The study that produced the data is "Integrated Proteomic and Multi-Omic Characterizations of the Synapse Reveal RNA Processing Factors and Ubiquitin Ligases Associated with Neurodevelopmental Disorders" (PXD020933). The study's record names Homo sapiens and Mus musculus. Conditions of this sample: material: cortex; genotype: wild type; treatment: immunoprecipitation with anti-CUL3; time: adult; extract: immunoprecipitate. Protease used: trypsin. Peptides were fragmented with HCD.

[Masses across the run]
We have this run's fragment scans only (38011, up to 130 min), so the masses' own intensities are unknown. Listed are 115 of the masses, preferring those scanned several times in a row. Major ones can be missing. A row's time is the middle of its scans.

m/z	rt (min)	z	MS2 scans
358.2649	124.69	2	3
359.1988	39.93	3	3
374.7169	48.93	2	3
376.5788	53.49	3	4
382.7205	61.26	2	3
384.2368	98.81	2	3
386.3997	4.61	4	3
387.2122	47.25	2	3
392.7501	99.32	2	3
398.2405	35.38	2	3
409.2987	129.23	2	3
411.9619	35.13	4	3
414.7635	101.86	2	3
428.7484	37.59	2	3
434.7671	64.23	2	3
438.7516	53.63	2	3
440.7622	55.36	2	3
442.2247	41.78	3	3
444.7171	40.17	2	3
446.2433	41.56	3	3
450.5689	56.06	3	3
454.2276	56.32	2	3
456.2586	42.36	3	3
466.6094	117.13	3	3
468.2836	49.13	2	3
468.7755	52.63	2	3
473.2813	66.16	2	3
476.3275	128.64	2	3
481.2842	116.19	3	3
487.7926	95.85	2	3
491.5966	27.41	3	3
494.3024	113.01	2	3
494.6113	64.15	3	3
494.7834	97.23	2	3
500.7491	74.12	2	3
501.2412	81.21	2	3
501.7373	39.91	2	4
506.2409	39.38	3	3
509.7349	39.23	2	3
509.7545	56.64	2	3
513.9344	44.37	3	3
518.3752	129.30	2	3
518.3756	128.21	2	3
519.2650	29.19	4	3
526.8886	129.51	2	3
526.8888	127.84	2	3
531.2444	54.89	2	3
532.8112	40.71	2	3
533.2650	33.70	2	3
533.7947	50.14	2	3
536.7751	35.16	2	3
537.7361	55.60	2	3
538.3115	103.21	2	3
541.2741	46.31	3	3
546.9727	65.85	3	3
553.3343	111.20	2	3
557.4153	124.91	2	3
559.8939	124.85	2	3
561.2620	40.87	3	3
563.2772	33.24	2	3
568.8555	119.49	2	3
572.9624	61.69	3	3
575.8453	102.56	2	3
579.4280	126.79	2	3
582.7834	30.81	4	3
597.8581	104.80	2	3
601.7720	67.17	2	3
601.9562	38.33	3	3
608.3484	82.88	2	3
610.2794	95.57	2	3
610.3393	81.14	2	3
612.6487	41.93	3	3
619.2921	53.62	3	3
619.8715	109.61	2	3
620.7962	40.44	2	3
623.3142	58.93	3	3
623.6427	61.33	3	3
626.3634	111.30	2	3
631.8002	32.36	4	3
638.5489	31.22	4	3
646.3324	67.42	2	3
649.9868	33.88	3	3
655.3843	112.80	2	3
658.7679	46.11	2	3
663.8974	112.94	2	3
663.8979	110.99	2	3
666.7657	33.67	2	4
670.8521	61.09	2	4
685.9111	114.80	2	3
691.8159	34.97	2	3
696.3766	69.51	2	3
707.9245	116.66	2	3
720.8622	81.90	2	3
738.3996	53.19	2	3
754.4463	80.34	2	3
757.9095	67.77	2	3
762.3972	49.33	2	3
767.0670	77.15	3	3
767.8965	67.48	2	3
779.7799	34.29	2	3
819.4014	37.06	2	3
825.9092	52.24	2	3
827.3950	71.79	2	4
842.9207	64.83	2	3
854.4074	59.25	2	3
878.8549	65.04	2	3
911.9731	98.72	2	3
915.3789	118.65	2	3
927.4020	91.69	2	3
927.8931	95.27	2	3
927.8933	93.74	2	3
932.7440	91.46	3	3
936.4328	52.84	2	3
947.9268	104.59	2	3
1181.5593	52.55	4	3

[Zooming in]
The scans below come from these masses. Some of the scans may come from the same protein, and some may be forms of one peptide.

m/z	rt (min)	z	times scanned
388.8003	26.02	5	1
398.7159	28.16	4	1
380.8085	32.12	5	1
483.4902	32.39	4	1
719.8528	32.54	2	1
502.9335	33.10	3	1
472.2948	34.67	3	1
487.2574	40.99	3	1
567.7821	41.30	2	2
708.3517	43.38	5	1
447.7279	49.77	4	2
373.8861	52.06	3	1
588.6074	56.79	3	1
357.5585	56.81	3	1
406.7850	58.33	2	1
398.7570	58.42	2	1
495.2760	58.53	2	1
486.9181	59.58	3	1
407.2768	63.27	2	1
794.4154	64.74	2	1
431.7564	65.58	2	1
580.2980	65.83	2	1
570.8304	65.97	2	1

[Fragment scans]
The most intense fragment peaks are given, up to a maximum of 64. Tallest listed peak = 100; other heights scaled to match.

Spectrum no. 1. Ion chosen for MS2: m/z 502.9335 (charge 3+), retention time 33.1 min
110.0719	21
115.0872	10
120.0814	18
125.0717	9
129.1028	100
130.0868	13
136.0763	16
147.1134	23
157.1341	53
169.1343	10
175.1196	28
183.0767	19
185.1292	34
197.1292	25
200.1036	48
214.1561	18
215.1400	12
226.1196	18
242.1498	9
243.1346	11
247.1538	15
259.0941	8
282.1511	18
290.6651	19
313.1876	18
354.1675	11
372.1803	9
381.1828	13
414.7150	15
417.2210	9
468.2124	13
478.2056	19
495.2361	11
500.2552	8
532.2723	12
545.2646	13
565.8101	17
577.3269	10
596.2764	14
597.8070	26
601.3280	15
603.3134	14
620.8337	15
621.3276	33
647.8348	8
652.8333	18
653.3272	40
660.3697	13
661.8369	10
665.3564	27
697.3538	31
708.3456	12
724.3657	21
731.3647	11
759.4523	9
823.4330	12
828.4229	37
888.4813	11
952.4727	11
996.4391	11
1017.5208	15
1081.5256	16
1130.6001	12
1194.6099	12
Assignment: IAQLEEVKQSSM(+15.99)K
Confidence: 99%
Other possibilities: none found
Source protein: ATP synthase peripheral stalk subunit b, mitochondrial (Atp5pb, Q9CQQ7)
Interpreted peaks: 129.1028 y1-H2O; 157.1341 a2; 653.3272 y11-NH3++; 185.1292 b2; 697.3538 y12++; 665.3564 y12-CH4SO++; 597.8070 y10++; 147.1134 y1; 724.3657 y6; 313.1876 b3; 652.8333 y11-H2O++; 565.8101 y10-CH4SO++; 1081.5256 y9; 1017.5208 y9-CH4SO; 596.2764 y5; 381.1828 y3; 130.0868 y1-NH3; 468.2124 y4; 660.3697 y6-CH4SO; 823.4330 y7; 532.2723 y5-CH4SO; 1194.6099 y10; 354.1675 internal-LEE-H2O; 952.4727 y8; 888.4813 y8-CH4SO; 661.8369 y11++; 372.1803 internal-LEE

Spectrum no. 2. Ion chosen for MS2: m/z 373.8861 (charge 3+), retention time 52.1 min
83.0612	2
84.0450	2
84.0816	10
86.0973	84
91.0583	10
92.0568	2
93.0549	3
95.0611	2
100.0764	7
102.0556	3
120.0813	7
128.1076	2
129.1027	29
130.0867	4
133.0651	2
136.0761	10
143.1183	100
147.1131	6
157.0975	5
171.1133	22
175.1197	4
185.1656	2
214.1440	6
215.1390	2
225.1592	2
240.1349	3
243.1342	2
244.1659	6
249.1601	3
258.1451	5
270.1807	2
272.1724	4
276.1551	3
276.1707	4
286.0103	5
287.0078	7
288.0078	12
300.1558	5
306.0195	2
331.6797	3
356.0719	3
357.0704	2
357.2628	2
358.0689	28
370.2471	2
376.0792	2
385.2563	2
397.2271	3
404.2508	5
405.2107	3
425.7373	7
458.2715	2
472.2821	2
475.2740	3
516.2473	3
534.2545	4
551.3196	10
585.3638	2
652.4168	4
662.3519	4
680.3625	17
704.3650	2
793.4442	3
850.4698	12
Assignment: GLVGIEFKEK
Confidence: 99%
Other possibilities: none found
Source protein: Desmoplakin (DSP, P15924, Homo sapiens)
Interpreted peaks: 143.1183 a2; 86.0973 L/I immonium; 129.1027 y1-H2O; 171.1133 b2; 680.3625 y5; 850.4698 y7; 551.3196 y4; 84.0816 K-NH3 immonium; 120.0813 F immonium; 425.7373 y7++; 147.1131 y1; 404.2508 y3; 157.0975 internal-VG; 258.1451 y2-H2O; 300.1558 internal-GIE; 662.3519 y5-H2O; 130.0867 y1-NH3; 276.1707 internal-FK; 534.2545 internal-EFKE; 102.0556 E immonium; 331.6797 y5-H2O++; 397.2271 y6++; 276.1551 y2; 793.4442 y6; 475.2740 y8++; 405.2107 internal-EFK; 243.1342 internal-IE; 84.0450 E-H2O immonium; 215.1390 internal-IE-CO; 270.1807 b3

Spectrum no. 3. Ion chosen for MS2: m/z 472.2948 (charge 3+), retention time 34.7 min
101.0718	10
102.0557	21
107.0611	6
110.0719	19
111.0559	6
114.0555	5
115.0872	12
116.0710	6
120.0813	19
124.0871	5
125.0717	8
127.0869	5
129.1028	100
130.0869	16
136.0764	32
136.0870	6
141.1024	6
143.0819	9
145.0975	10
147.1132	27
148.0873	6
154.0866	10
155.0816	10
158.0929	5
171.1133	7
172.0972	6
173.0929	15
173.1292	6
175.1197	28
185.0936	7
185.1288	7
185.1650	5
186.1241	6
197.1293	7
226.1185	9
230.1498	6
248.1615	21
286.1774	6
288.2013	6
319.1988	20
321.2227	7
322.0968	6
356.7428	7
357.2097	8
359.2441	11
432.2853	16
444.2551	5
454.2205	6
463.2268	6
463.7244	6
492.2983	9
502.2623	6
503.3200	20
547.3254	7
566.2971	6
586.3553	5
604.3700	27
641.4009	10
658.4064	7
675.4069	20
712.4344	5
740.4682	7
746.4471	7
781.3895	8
Assignment: VKKLEAAATALATK
Confidence: 99%
Other possibilities: none found
Source protein: Large ribosomal subunit protein uL4 (Rpl4, Q9D8E6)
Interpreted peaks: 129.1028 y1-H2O; 147.1132 y1; 604.3700 y6; 102.0557 E immonium; 248.1615 y2; 503.3200 y5; 319.1988 y3; 675.4069 y7; 432.2853 y4; 130.0869 y1-NH3; 492.2983 b10++; 740.4682 b7; 746.4471 y8; 658.4064 y13++; 286.1774 internal-TAL; 116.0710 y2-NH3++; 230.1498 y2-H2O; 586.3553 y6-H2O

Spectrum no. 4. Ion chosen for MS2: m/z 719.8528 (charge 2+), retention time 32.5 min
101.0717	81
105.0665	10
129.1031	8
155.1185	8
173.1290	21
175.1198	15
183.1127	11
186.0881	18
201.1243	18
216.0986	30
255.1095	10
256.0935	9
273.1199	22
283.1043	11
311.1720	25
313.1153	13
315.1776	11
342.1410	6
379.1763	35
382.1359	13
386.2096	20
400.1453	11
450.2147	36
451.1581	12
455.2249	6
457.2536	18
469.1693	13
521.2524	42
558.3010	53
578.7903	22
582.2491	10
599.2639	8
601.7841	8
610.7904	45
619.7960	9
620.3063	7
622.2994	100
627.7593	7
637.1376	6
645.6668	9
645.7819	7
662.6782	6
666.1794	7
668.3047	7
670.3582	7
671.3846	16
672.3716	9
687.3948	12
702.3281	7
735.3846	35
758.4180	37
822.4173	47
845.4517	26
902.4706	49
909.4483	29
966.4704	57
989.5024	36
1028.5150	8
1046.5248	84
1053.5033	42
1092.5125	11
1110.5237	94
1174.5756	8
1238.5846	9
Assignment: LSQGSGSSITAAGM(+15.99)R
Confidence: 99%
Other possibilities: none found
Source protein: Ras/Rap GTPase-activating protein SynGAP (Syngap1, F6SEU4)
Interpreted peaks: 622.2994 y6; 1110.5237 y12; 1046.5248 y12-CH4SO; 101.0717 Q immonium; 966.4704 y10; 558.3010 y6-CH4SO; 902.4706 y10-CH4SO; 822.4173 y8; 610.7904 y13-H2O++; 1053.5033 y11; 521.2524 y5; 758.4180 y8-CH4SO; 989.5024 b11; 450.2147 y4; 379.1763 y3; 735.3846 y7; 216.0986 internal-SQ; 909.4483 y9; 845.4517 y9-CH4SO; 311.1720 b3-H2O; 273.1199 internal-SQG; 173.1290 a2; 457.2536 y5-CH4SO; 186.0881 internal-QG; 201.1243 b2; 671.3846 y7-CH4SO; 175.1198 y1; 183.1127 b2-H2O; 1092.5125 y12-H2O; 315.1776 y3-CH4SO; 255.1095 internal-SQG-H2O; 619.7960 y13++; 1238.5846 y13; 455.2249 y9++

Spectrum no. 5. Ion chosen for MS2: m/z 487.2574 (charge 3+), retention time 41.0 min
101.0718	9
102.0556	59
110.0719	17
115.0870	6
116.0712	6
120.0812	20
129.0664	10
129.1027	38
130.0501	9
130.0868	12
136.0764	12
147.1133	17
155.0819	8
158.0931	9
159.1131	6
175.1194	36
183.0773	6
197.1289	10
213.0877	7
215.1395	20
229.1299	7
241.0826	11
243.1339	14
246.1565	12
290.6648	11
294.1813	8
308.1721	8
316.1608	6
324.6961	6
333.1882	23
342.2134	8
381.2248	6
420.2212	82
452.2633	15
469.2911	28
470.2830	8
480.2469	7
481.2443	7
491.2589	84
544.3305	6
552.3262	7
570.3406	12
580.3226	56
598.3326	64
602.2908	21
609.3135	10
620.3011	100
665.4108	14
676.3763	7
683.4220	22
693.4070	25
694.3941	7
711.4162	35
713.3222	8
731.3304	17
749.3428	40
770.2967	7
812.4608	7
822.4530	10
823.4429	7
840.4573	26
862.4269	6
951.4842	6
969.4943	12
Assignment: ELRAQLEEASSAR
Confidence: 99%
Other possibilities: none found
Source protein: Alpha-internexin (Ina, P46660)
Interpreted peaks: 620.3011 y6; 491.2589 y5; 420.2212 y4; 598.3326 b5; 102.0556 a1; 580.3226 b5-H2O; 749.3428 y7; 175.1194 y1; 711.4162 b6; 469.2911 internal-LRAQ; 840.4573 b7; 693.4070 b6-H2O; 333.1882 y3; 683.4220 a6; 602.2908 y6-H2O; 215.1395 a2; 731.3304 y7-H2O; 452.2633 b4-H2O; 243.1339 b2; 570.3406 a5; 246.1565 y2; 969.4943 b8; 290.6648 b5-H2O++; 609.3135 y11++; 822.4530 b7-H2O; 158.0931 y1-NH3; 101.0718 Q immonium; 229.1299 y2-NH3; 812.4608 a7; 694.3941 b6-NH3; 316.1608 y3-NH3; 381.2248 b3-H2O; 862.4269 y8; 951.4842 b8-H2O

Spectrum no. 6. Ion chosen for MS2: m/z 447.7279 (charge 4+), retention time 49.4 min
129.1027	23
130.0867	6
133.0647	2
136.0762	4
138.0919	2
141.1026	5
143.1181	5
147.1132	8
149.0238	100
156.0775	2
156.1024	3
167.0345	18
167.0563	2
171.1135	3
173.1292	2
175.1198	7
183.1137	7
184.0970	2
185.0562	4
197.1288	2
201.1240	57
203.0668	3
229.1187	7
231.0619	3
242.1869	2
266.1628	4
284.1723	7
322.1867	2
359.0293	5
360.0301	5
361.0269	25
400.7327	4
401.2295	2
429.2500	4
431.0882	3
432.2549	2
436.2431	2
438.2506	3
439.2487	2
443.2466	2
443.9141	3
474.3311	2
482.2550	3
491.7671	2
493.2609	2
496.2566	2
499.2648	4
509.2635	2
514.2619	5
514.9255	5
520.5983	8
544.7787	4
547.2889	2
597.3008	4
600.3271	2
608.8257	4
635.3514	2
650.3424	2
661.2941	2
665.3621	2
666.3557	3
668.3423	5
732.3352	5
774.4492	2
Assignment: DLDDLKKEVAM(+15.99)TEHK
Confidence: 99%
Other possibilities: none found
Source protein: Sodium/potassium-transporting ATPase subunit alpha-3 (Atp1a3, Q6PIC6)
Interpreted peaks: 201.1240 a2; 129.1027 y1-H2O; 520.5983 y13+++; 147.1132 y1; 284.1723 y2; 229.1187 b2; 130.0867 y1-NH3; 668.3423 y6-CH4SO; 732.3352 y6; 514.2619 y4; 544.7787 y9++; 266.1628 y2-H2O; 597.3008 y5-CH4SO; 608.8257 y10++; 482.2550 y12+++; 443.9141 y11+++; 496.2566 y4-H2O; 665.3621 y11++; 661.2941 y5

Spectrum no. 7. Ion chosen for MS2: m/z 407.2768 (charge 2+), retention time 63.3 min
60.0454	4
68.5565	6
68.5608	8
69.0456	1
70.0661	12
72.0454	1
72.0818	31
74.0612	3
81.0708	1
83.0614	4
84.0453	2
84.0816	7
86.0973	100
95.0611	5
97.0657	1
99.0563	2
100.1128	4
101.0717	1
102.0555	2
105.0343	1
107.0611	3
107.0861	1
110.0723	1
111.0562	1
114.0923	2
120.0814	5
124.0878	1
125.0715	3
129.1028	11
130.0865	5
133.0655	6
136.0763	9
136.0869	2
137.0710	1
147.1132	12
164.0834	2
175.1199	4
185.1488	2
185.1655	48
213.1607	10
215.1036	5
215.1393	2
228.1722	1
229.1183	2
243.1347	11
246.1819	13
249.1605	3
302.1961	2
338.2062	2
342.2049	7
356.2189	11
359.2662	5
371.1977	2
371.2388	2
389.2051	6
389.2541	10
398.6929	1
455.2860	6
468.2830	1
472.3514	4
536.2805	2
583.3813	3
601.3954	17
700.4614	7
Assignment: LVQ(+0.98)LLVK
Confidence: 99%
Other possibilities: none found
Source protein: Junction plakoglobin (Jup, Q02257)
Interpreted peaks: 86.0973 L/I immonium; 185.1655 a2; 72.0818 V immonium; 601.3954 y5; 246.1819 y2; 147.1132 y1; 243.1347 internal-Q(+0.98)L; 129.1028 y1-H2O; 356.2189 internal-Q(+0.98)LL; 213.1607 b2; 342.2049 b3; 84.0816 K-NH3 immonium; 700.4614 y6; 455.2860 b4; 359.2662 y3; 130.0865 y1-NH3; 472.3514 y4; 215.1393 internal-Q(+0.98)L-CO; 229.1183 internal-VQ(+0.98); 228.1722 y2-H2O

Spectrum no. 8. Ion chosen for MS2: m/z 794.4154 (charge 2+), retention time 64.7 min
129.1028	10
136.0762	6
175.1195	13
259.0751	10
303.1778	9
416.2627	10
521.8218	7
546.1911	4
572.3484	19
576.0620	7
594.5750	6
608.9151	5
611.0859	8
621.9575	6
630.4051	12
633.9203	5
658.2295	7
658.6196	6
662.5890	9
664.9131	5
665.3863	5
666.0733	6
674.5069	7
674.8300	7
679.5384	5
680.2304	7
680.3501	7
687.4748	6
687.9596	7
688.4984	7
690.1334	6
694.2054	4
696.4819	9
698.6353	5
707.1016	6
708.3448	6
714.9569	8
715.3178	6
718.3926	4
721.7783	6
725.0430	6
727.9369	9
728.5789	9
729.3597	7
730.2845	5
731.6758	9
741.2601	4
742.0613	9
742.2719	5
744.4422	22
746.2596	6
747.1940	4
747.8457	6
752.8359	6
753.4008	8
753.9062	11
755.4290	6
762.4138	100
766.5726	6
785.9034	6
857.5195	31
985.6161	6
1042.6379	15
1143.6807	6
Assignment: (-17.03)-QM(+15.99)ADTGKLNTLLQR
Confidence: 99%
Other possibilities: none found
Source protein: Heterogeneous nuclear ribonucleoprotein U (Hnrnpu, Q8VEK3)
Interpreted peaks: 762.4138 p-CH4SO++; 857.5195 y7; 744.4422 y6; 572.3484 y10++; 1042.6379 y9; 175.1195 y1; 630.4051 y5; 416.2627 y3; 259.0751 b2; 303.1778 y2; 521.8218 y9++; 785.9034 p-NH3++; 1143.6807 y10; 985.6161 y8; 665.3863 y12++; 546.1911 b5

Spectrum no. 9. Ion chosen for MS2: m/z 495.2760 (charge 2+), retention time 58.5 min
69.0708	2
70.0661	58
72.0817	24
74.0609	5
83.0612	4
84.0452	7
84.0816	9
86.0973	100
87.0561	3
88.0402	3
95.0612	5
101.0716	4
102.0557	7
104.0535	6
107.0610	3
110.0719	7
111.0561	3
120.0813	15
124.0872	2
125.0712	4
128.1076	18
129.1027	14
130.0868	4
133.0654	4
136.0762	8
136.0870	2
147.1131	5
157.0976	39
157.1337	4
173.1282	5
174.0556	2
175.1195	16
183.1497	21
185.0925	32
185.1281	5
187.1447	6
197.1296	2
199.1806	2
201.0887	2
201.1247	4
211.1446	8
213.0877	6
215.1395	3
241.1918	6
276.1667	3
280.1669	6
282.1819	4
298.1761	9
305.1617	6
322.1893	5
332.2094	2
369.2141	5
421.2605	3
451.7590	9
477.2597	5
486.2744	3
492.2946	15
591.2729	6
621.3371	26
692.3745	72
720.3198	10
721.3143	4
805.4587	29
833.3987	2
Assignment: SPIAEAVFR
Confidence: 99%
Other possibilities: none found
Source protein: Low molecular weight phosphotyrosine protein phosphatase (Acp1, Q9D358)
Interpreted peaks: 86.0973 L/I immonium; 692.3745 y6; 70.0661 P immonium; 157.0976 a2; 185.0925 b2; 805.4587 y7; 621.3371 y5; 72.0817 V immonium; 183.1497 internal-PI-CO; 175.1195 y1; 120.0813 F immonium; 492.2946 y4; 298.1761 b3; 451.7590 y8++; 211.1446 internal-PI; 102.0557 E immonium; 84.0452 E-H2O immonium; 280.1669 b3-H2O; 305.1617 y2-NH3; 369.2141 b4; 185.1281 internal-IA; 322.1893 y2; 282.1819 internal-PIA; 157.1337 internal-IA-CO; 421.2605 y3; 486.2744 p-H2O++; 201.0887 internal-AE

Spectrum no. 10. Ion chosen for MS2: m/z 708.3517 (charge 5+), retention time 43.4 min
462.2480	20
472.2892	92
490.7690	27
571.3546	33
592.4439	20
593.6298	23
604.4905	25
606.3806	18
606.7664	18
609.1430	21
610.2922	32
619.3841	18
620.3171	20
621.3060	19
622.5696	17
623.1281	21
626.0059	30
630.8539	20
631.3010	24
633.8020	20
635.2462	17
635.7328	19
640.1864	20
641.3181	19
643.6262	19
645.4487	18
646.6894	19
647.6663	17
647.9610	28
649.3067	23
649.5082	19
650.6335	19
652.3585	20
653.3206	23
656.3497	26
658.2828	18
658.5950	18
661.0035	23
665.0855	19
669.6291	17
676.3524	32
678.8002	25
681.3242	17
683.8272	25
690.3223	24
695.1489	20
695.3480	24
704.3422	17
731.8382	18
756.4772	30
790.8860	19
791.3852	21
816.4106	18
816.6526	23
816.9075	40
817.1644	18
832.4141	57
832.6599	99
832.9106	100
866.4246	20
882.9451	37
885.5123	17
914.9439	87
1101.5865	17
Assignment: HAPGVSKEDAEEQTVKPGPEEAM(+15.99)SEEGKVPLSR via the M+3 peak
Confidence: 45%
Other possibilities: HAPGVSKEDAEEQTVKP(+15.99)GPEEAMSEEGKVPLSR via the M+3 peak - 40%; anything else - 15%
The site of the modification is ambiguous.
Source protein: Microtubule-associated protein 1A (Map1a, Q9QYR6)
Interpreted peaks (best match): 472.2892 y4; 914.9439 y17++; 882.9451 y17-CH4SO++; 571.3546 y5; 610.2922 y17+++; 756.4772 y7; 653.3206 b19+++; 462.2480 b5; 866.4246 y16++; 731.8382 b14-NH3++; 1101.5865 y10; 885.5123 y8; 704.3422 p-NH3^5

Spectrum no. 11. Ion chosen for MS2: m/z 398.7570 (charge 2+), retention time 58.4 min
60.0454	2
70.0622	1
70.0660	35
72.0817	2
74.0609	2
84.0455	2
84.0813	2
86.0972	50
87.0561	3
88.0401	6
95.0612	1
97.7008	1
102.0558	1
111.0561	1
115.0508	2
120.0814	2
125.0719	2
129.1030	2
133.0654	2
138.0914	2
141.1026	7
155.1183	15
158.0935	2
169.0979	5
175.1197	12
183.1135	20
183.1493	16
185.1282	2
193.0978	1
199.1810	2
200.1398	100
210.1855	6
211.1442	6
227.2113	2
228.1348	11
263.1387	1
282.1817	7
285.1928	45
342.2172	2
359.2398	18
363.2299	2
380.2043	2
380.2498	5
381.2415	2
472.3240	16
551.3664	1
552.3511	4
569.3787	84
Assignment: NLPLALR
Confidence: 50%
Other possibilities: anything else - 50%
Source protein: Alpha-1,3/1,6-mannosyltransferase ALG2 (Alg2, Q9DBE8), if the peptide is right
Interpreted peaks: 200.1398 a2; 569.3787 y5; 86.0972 L/I immonium; 285.1928 y5++; 70.0660 P immonium; 359.2398 y3; 472.3240 y4; 183.1493 internal-LP-CO; 175.1197 y1; 228.1348 b2; 282.1817 internal-PLA; 211.1442 internal-LP; 552.3511 y5-NH3; 87.0561 a1; 158.0935 y1-NH3; 185.1282 internal-LA; 342.2172 y3-NH3

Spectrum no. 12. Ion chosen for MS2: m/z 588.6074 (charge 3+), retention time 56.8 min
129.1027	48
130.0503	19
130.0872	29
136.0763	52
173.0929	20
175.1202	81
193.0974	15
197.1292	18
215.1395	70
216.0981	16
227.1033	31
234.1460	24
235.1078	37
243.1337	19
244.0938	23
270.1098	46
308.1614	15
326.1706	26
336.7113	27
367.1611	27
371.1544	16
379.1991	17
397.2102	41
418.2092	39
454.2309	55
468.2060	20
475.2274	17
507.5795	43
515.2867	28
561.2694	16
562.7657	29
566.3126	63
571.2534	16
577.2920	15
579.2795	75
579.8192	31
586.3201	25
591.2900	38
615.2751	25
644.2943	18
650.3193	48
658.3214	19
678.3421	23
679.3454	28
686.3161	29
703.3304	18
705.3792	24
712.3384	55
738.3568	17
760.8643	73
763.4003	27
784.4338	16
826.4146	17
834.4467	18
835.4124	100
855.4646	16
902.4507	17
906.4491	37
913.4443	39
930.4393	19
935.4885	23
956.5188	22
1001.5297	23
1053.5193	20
Assignment: GGEPPGDTFAPFHGYSK
Confidence: 99%
Other possibilities: none found
Source protein: Ras/Rap GTPase-activating protein SynGAP (Syngap1, F6SEU4)
Interpreted peaks: 835.4124 y7; 760.8643 y14++; 712.3384 y13++; 454.2309 y4; 136.0763 Y immonium; 129.1027 y1-H2O; 270.1098 internal-PGD; 507.5795 y14+++; 397.2102 y3; 418.2092 y7++; 591.2900 y5; 906.4491 y8; 130.0872 y1-NH3; 367.1611 internal-PPGD; 615.2751 internal-PPGDTF; 234.1460 y2; 244.0938 b3; 1053.5193 y9; 703.3304 y13-H2O++; 738.3568 y6; 379.1991 y3-H2O; 371.1544 internal-PGDT; 216.0981 a3

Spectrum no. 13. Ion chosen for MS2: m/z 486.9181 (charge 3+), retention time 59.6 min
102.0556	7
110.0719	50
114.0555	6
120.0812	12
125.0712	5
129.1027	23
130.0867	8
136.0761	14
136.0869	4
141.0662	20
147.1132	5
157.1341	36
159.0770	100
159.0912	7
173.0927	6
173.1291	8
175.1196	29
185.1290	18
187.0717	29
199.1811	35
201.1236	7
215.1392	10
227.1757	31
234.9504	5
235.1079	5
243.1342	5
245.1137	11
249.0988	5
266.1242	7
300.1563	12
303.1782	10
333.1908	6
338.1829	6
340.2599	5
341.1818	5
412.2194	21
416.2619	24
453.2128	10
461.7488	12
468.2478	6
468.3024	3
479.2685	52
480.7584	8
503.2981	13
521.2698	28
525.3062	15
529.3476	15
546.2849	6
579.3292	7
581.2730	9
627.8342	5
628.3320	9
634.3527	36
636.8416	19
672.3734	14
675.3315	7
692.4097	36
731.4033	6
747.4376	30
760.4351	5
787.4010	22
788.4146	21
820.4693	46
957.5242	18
Assignment: DADSIHQYLLQR
Confidence: 99%
Other possibilities: none found
Source protein: Puromycin-sensitive aminopeptidase (Npepps, Q11011)
Interpreted peaks: 159.0770 a2; 479.2685 y7++; 110.0719 H immonium; 820.4693 y6; 692.4097 y5; 199.1811 internal-LL-CO; 227.1757 internal-LL; 187.0717 b2; 175.1196 y1; 416.2619 y3; 636.8416 y10++; 957.5242 y7; 529.3476 y4; 136.0761 Y immonium; 303.1782 y2; 453.2128 internal-DSIH; 628.3320 y10-NH3++; 173.1291 internal-SI-CO; 266.1242 internal-HQ; 201.1236 internal-SI; 579.3292 y9++; 338.1829 internal-SIH; 627.8342 y10-H2O++

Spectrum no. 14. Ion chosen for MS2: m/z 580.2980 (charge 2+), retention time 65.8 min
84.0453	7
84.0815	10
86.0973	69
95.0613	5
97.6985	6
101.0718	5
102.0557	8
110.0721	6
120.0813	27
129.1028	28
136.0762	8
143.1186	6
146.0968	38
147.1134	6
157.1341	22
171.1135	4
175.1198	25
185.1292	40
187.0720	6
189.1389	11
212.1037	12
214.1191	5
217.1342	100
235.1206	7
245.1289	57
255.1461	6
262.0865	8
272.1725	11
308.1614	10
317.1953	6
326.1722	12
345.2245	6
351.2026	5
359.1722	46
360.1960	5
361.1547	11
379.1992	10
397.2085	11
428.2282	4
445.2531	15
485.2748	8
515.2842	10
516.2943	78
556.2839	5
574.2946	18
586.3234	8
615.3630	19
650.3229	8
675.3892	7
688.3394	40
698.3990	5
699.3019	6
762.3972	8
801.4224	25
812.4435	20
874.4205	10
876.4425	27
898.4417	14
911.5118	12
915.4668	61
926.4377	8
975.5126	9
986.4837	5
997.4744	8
Assignment: (+26.02)-FANLNEQAAR
Confidence: 85%
Other possibilities: anything else - 15%
Source protein: Alpha-internexin (Ina, P46660)
Interpreted peaks: 217.1342 a2; 86.0973 L/I immonium; 915.4668 y8; 245.1289 b2; 359.1722 b3; 688.3394 y6; 146.0968 a1; 120.0813 F immonium; 175.1198 y1; 801.4224 y7; 574.2946 y5; 445.2531 y4; 898.4417 y8-NH3; 102.0557 E immonium; 84.0453 E-H2O immonium; 317.1953 y3; 101.0718 Q immonium; 556.2839 y5-H2O; 428.2282 y4-NH3

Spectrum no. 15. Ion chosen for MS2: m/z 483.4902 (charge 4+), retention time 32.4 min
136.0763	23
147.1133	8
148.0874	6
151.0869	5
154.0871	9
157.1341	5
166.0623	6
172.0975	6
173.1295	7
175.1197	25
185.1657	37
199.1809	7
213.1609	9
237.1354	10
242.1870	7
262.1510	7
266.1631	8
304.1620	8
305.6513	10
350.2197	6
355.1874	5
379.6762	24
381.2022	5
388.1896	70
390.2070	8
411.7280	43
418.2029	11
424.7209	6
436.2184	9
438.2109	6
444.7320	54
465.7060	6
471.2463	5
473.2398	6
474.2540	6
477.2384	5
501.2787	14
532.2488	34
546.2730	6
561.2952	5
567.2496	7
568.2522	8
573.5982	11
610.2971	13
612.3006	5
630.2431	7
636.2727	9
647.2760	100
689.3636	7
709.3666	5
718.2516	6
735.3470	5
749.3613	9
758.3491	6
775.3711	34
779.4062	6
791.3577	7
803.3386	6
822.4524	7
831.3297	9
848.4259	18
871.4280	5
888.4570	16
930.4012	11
Assignment: IVHKGDEC(+47.98)ILKDNNER
Confidence: 90%
Other possibilities: none found
Source protein: Desmoplakin (DSP, P15924, Homo sapiens)
Interpreted peaks: 647.2760 y5; 388.1896 y6++; 444.7320 y7++; 185.1657 a2; 532.2488 y4; 775.3711 y6; 175.1197 y1; 379.6762 y6-NH3++; 888.4570 y7; 501.2787 y8++; 930.4012 b8; 573.5982 y14+++; 418.2029 y3; 237.1354 internal-VH; 436.2184 y7-NH3++; 213.1609 b2; 266.1631 internal-HK; 304.1620 y2; 568.2522 y9-NH3++; 390.2070 b7++; 791.3577 y13++; 630.2431 y5-NH3; 242.1870 internal-LK; 779.4062 b7; 465.7060 b8++; 758.3491 y6-NH3; 350.2197 b3; 438.2109 internal-HKGD; 871.4280 y7-NH3; 381.2022 b7-H2O++

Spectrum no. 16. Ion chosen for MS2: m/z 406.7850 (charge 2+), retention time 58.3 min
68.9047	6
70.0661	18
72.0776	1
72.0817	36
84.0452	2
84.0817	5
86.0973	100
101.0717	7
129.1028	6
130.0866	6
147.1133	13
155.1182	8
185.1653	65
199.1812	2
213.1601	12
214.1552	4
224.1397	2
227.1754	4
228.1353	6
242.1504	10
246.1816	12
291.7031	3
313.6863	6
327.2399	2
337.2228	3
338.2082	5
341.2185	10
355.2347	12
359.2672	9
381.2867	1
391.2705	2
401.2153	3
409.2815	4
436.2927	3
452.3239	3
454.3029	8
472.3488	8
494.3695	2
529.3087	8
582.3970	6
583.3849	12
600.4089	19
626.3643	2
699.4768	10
Compared with scan 7, the neutral mass is about 0.98 Da lighter. Shared peaks include that scan's b2, y1, y2, y3 and y4. Moved by the same mass: scan 7's b3 to 341.2185, b4 to 454.3029, y5 to 600.4089, y6 to 699.4768.
Assignment: LVQLLVK
Confidence: 99%
Other possibilities: none found
Source protein: Junction plakoglobin (Jup, Q02257)
Interpreted peaks: 86.0973 L/I immonium; 185.1653 a2; 72.0817 V immonium; 600.4089 y5; 147.1133 y1; 213.1601 b2; 583.3849 y5-NH3; 355.2347 internal-QLL; 246.1816 y2; 699.4768 y6; 341.2185 b3; 242.1504 internal-QL; 359.2672 y3; 454.3029 b4; 472.3488 y4; 101.0717 Q immonium; 130.0866 y1-NH3; 129.1028 y1-H2O; 228.1353 internal-VQ; 84.0817 K-NH3 immonium; 227.1754 internal-LL; 214.1552 internal-QL-CO; 436.2927 b4-H2O; 84.0452 Q-NH3 immonium; 199.1812 internal-LL-CO

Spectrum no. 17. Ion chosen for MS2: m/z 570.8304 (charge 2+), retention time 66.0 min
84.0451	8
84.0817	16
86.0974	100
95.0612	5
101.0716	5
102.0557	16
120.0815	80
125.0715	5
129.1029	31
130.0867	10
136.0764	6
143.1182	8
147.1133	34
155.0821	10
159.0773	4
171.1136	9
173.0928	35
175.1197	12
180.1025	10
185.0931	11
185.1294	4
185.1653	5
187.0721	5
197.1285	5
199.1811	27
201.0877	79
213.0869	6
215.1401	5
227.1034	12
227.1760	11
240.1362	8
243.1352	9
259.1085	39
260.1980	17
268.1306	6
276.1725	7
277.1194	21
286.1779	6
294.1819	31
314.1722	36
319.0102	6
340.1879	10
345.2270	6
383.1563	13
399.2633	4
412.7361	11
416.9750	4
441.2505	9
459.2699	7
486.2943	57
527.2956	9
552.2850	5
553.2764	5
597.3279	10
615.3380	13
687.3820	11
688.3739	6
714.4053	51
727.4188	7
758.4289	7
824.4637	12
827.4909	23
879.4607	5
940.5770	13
Assignment: AELIVQ(+0.98)PELK
Confidence: 99%
Other possibilities: none found
Source protein: Desmoplakin (DSP, P15924, Homo sapiens)
Interpreted peaks: 86.0974 L/I immonium; 201.0877 b2; 486.2943 y4; 714.4053 y6; 314.1722 b3; 173.0928 a2; 147.1133 y1; 129.1029 y1-H2O; 199.1811 internal-LI-CO; 827.4909 y7; 260.1980 y2; 84.0817 K-NH3 immonium; 102.0557 E immonium; 940.5770 y8; 615.3380 y5; 227.1034 internal-Q(+0.98)P; 227.1760 internal-LI; 597.3279 y5-H2O; 130.0867 y1-NH3; 340.1879 internal-PEL; 243.1352 internal-EL; 84.0451 E-H2O immonium; 286.1779 a3; 215.1401 internal-EL-CO

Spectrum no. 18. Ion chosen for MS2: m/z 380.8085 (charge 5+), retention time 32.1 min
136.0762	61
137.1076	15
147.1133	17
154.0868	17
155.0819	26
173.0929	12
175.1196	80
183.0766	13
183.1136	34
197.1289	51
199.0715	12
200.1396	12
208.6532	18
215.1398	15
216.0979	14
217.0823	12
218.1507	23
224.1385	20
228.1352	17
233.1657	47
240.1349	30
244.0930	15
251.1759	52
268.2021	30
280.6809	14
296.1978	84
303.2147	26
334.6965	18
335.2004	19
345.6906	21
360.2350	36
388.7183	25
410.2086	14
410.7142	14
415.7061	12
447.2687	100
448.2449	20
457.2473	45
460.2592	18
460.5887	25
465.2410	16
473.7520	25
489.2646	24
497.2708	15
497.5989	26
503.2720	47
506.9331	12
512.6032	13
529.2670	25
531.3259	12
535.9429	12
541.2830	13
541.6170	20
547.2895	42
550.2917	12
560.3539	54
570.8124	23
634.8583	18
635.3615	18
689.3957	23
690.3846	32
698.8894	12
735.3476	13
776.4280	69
Assignment: FLNEQKNLHSEISGKR
Confidence: 99%
Other possibilities: none found
Source protein: Desmoplakin (DSP, P15924, Homo sapiens)
Interpreted peaks: 447.2687 y4; 175.1196 y1; 776.4280 y7; 560.3539 y5; 233.1657 a2; 457.2473 y8++; 547.2895 y14+++; 360.2350 y3; 303.2147 y2; 388.7183 y7++; 570.8124 y10++; 689.3957 y6; 224.1385 y4++; 448.2449 y8-H2O++; 635.3615 y11++ isotope; 634.8583 y11++; 228.1352 internal-LN; 244.0930 internal-NE; 216.0979 internal-NE-CO; 280.6809 y5++; 200.1396 internal-LN-CO; 199.0715 internal-SE-H2O; 217.0823 internal-SE; 698.8894 y12++

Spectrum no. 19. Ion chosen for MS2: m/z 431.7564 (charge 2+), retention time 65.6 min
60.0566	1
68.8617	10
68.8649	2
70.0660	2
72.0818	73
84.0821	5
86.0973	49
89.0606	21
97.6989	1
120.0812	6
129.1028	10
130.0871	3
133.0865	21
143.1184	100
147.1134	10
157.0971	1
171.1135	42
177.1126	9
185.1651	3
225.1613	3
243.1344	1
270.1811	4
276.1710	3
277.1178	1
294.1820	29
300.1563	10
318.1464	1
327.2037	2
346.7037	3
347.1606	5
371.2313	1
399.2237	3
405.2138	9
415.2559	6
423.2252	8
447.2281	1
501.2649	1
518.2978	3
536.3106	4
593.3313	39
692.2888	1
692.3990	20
Compared with scan 2, the neutral mass is about 257.14 Da lighter. The peaks in common include that scan's b2, b3 and y1. Moved by the same mass, divided by the ion's charge: that scan's y4 to 294.1820 (y2 here), y5 to 423.2252 (y3 here), y6 to 536.3106 (y4 here), y7 to 593.3313 (y5 here), y8++ to 346.7037 (y6++ here).
Assignment: GLVGIEFK
Confidence: 99%
Other possibilities: none found
Source protein: Desmoplakin (DSP, P15924, Homo sapiens)
Interpreted peaks: 143.1184 a2; 72.0818 V immonium; 86.0973 L/I immonium; 171.1135 b2; 593.3313 y5; 294.1820 y2; 692.3990 y6; 147.1134 y1; 300.1563 internal-GIE; 129.1028 y1-H2O; 405.2138 y3-H2O; 423.2252 y3; 120.0812 F immonium; 84.0821 K-NH3 immonium; 536.3106 y4; 270.1811 b3; 130.0871 y1-NH3; 276.1710 y2-H2O; 518.2978 y4-H2O; 399.2237 internal-VGIE; 346.7037 y6++; 327.2037 b4; 157.0971 internal-VG; 243.1344 internal-IE; 447.2281 internal-GIEF; 277.1178 internal-EF

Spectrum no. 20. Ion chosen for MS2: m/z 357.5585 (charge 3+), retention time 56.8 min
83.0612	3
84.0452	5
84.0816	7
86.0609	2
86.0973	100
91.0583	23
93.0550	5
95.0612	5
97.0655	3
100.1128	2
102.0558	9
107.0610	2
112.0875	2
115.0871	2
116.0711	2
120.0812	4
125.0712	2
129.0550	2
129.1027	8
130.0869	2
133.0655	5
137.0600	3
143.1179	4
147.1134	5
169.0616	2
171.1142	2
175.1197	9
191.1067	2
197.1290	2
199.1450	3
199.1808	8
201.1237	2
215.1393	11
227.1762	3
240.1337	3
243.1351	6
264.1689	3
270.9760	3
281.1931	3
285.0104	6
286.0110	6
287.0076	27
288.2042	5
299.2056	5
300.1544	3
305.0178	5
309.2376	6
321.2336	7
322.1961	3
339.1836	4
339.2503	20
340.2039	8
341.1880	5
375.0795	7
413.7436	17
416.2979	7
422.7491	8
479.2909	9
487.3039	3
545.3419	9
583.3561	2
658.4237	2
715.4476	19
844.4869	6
Assignment: ILEGLEKLR
Confidence: 99%
Other possibilities: none found
Source protein: Microtubule-associated protein 1A (Map1a, Q9QYR6)
Interpreted peaks: 86.0973 L/I immonium; 715.4476 y6; 413.7436 y7-H2O++; 215.1393 internal-LE-CO; 175.1197 y1; 479.2909 y8++; 545.3419 y4; 102.0558 E immonium; 199.1808 a2; 422.7491 y7++; 84.0816 K-NH3 immonium; 416.2979 y3; 243.1351 internal-LE; 844.4869 y7; 288.2042 y2; 84.0452 E-H2O immonium; 143.1179 internal-GL-CO; 300.1544 internal-LEG; 264.1689 y4-H2O++; 227.1762 b2; 658.4237 y5; 112.0875 R-NH3 immonium; 171.1142 internal-GL

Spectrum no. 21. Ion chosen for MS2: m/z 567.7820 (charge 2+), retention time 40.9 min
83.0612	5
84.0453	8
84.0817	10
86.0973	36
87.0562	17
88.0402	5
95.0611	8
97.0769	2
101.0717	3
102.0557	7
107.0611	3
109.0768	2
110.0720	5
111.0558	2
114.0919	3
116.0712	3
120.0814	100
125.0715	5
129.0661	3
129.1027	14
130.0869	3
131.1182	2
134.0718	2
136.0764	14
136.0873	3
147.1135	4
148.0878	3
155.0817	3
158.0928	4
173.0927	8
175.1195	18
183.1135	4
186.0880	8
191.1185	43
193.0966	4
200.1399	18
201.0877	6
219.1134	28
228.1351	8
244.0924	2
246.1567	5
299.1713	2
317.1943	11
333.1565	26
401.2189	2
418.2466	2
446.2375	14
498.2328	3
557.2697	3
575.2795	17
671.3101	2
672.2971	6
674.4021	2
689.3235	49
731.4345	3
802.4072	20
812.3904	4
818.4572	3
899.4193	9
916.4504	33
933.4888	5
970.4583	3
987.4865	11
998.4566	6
Assignment: FANLNEQ(+0.98)AAR
Confidence: 99%
Other possibilities: none found
Source protein: Alpha-internexin (Ina, P46660)
Interpreted peaks: 120.0814 F immonium; 689.3235 b6; 191.1185 a2; 86.0973 L/I immonium; 916.4504 y8; 219.1134 b2; 333.1565 b3; 802.4072 y7; 200.1399 internal-NL-CO; 175.1195 y1; 87.0562 N immonium; 575.2795 y5; 446.2375 b4; 317.1943 y3; 987.4865 y9; 899.4193 y8-NH3; 84.0453 E-H2O immonium; 228.1351 internal-NL; 173.0927 internal-Q(+0.98)A-CO; 186.0880 internal-AN; 102.0557 E immonium; 672.2971 b6-NH3; 201.0877 internal-Q(+0.98)A; 246.1567 y2; 158.0928 y1-NH3; 970.4583 y9-NH3; 557.2697 y5-H2O; 418.2466 a4; 671.3101 b6-H2O; 299.1713 internal-ANL; 244.0924 internal-NE

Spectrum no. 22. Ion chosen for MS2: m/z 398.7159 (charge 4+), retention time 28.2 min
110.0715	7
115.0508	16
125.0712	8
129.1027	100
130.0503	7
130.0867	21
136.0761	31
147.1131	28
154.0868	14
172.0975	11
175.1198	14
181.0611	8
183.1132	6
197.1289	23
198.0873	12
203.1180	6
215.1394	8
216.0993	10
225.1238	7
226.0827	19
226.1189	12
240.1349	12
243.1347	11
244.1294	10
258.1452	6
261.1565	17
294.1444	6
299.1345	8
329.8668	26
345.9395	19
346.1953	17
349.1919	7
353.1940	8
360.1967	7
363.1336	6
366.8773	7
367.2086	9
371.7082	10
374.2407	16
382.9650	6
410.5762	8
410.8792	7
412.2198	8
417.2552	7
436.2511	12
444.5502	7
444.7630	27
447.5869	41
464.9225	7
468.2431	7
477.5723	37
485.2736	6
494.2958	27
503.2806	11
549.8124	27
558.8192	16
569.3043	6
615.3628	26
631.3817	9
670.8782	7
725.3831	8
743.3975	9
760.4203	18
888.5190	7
Assignment: M(+15.99)SQLEVKEKELNK
Confidence: 99%
Other possibilities: none found
Source protein: Desmoplakin (DSP, P15924, Homo sapiens)
Interpreted peaks: 129.1027 y1-H2O; 147.1131 y1; 549.8124 y9-H2O++; 444.7630 y7++; 494.2958 y8++; 615.3628 y10++; 329.8668 y8+++; 130.0867 y1-NH3; 760.4203 y6; 261.1565 y2; 374.2407 y3; 558.8192 y9++; 436.2511 y7-NH3++; 503.2806 y4; 244.1294 y2-NH3; 371.7082 y6-H2O++; 743.3975 y6-NH3; 631.3817 y5; 412.2198 b4-CH4SO; 410.5762 y10+++; 299.1345 b3-CH4SO; 670.8782 y11-NH3++; 888.5190 y7; 363.1336 b3; 485.2736 y4-H2O

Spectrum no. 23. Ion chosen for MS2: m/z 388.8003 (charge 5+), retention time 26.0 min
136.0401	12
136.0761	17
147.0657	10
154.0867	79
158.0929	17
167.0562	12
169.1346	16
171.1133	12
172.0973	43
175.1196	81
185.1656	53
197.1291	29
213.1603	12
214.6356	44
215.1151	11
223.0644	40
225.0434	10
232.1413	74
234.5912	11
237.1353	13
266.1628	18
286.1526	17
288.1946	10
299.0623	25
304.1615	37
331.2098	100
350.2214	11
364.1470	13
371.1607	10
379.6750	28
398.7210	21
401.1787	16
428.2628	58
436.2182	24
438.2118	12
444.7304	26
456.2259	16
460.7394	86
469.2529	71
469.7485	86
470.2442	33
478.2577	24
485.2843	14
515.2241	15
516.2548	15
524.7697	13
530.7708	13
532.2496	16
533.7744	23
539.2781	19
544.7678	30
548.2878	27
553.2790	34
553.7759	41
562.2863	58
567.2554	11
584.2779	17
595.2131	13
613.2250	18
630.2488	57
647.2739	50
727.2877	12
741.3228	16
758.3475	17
Compared with scan 15, the neutral mass is about 9.03 Da heavier. Recurring here: that scan's b2, b3, y1, y2, y4, y5 and y7++.
Assignment: IVHKGDEC(+57.02)ILKDNNER
Confidence: 90%
Other possibilities: none found
Source protein: Desmoplakin (DSP, P15924, Homo sapiens)
Interpreted peaks: 175.1196 y1; 630.2488 y5-NH3; 185.1656 a2; 647.2739 y5; 304.1615 y2; 470.2442 b12+++; 379.6750 y6-NH3++; 444.7304 y7++; 436.2182 y7-NH3++; 286.1526 y2-H2O; 158.0929 y1-NH3; 758.3475 y6-NH3; 532.2496 y4; 401.1787 y3-NH3; 515.2241 y4-NH3; 213.1603 b2; 438.2118 internal-HKGD; 350.2214 b3

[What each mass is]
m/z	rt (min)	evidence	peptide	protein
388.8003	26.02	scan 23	IVHKGDEC(+57.02)ILKDNNER	DSP
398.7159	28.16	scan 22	M(+15.99)SQLEVKEKELNK	DSP
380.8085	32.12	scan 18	FLNEQKNLHSEISGKR	DSP
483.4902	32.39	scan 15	IVHKGDEC(+47.98)ILKDNNER	DSP
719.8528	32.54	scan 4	LSQGSGSSITAAGM(+15.99)R	Syngap1
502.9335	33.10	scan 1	IAQLEEVKQSSM(+15.99)K	Atp5pb
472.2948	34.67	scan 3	VKKLEAAATALATK	Rpl4
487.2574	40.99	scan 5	ELRAQLEEASSAR	Ina
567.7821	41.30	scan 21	FANLNEQ(+0.98)AAR	Ina
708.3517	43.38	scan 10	HAPGVSKEDAEEQTVKPGPEEAM(+15.99)SEEGKVPLSR via the M+3 peak (site uncertain)	Map1a
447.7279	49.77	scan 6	DLDDLKKEVAM(+15.99)TEHK	Atp1a3
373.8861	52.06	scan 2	GLVGIEFKEK	DSP
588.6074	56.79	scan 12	GGEPPGDTFAPFHGYSK	Syngap1
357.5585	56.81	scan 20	ILEGLEKLR	Map1a
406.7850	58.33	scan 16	LVQLLVK	Jup
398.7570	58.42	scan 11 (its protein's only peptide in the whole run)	NLPLALR (uncertain)	Alg2, if the peptide is right (rests on one peptide)
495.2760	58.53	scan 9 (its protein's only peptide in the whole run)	SPIAEAVFR	Acp1 (rests on one peptide)
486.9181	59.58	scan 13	DADSIHQYLLQR	Npepps
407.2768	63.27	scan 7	LVQ(+0.98)LLVK	Jup
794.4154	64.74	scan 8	(-17.03)-QM(+15.99)ADTGKLNTLLQR	Hnrnpu
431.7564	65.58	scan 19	GLVGIEFK	DSP
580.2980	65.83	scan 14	(+26.02)-FANLNEQAAR	Ina
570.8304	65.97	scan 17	AELIVQ(+0.98)PELK	DSP

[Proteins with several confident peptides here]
- Scans 2, 15, 17, 18, 19, 22 and 23: 6 peptides of Desmoplakin (DSP, P15924, Homo sapiens). These scans cover residues 85-94, 316-328, 475-490, 926-941 and 2319-2328 of its 2871 residues.
- Scans 4 and 12: 2 peptides of Ras/Rap GTPase-activating protein SynGAP (Syngap1, F6SEU4). These scans cover residues 891-905 and 968-984 of its 1340 residues.
- Scans 5, 14 and 21: 2 peptides of Alpha-internexin (Ina, P46660). These scans cover residues 149-161 and 291-300 of its 501 residues.
- Scans 10 and 20: 2 peptides of Microtubule-associated protein 1A (Map1a, Q9QYR6). These scans cover residues 276-284 and 1029-1061 of its 2776 residues.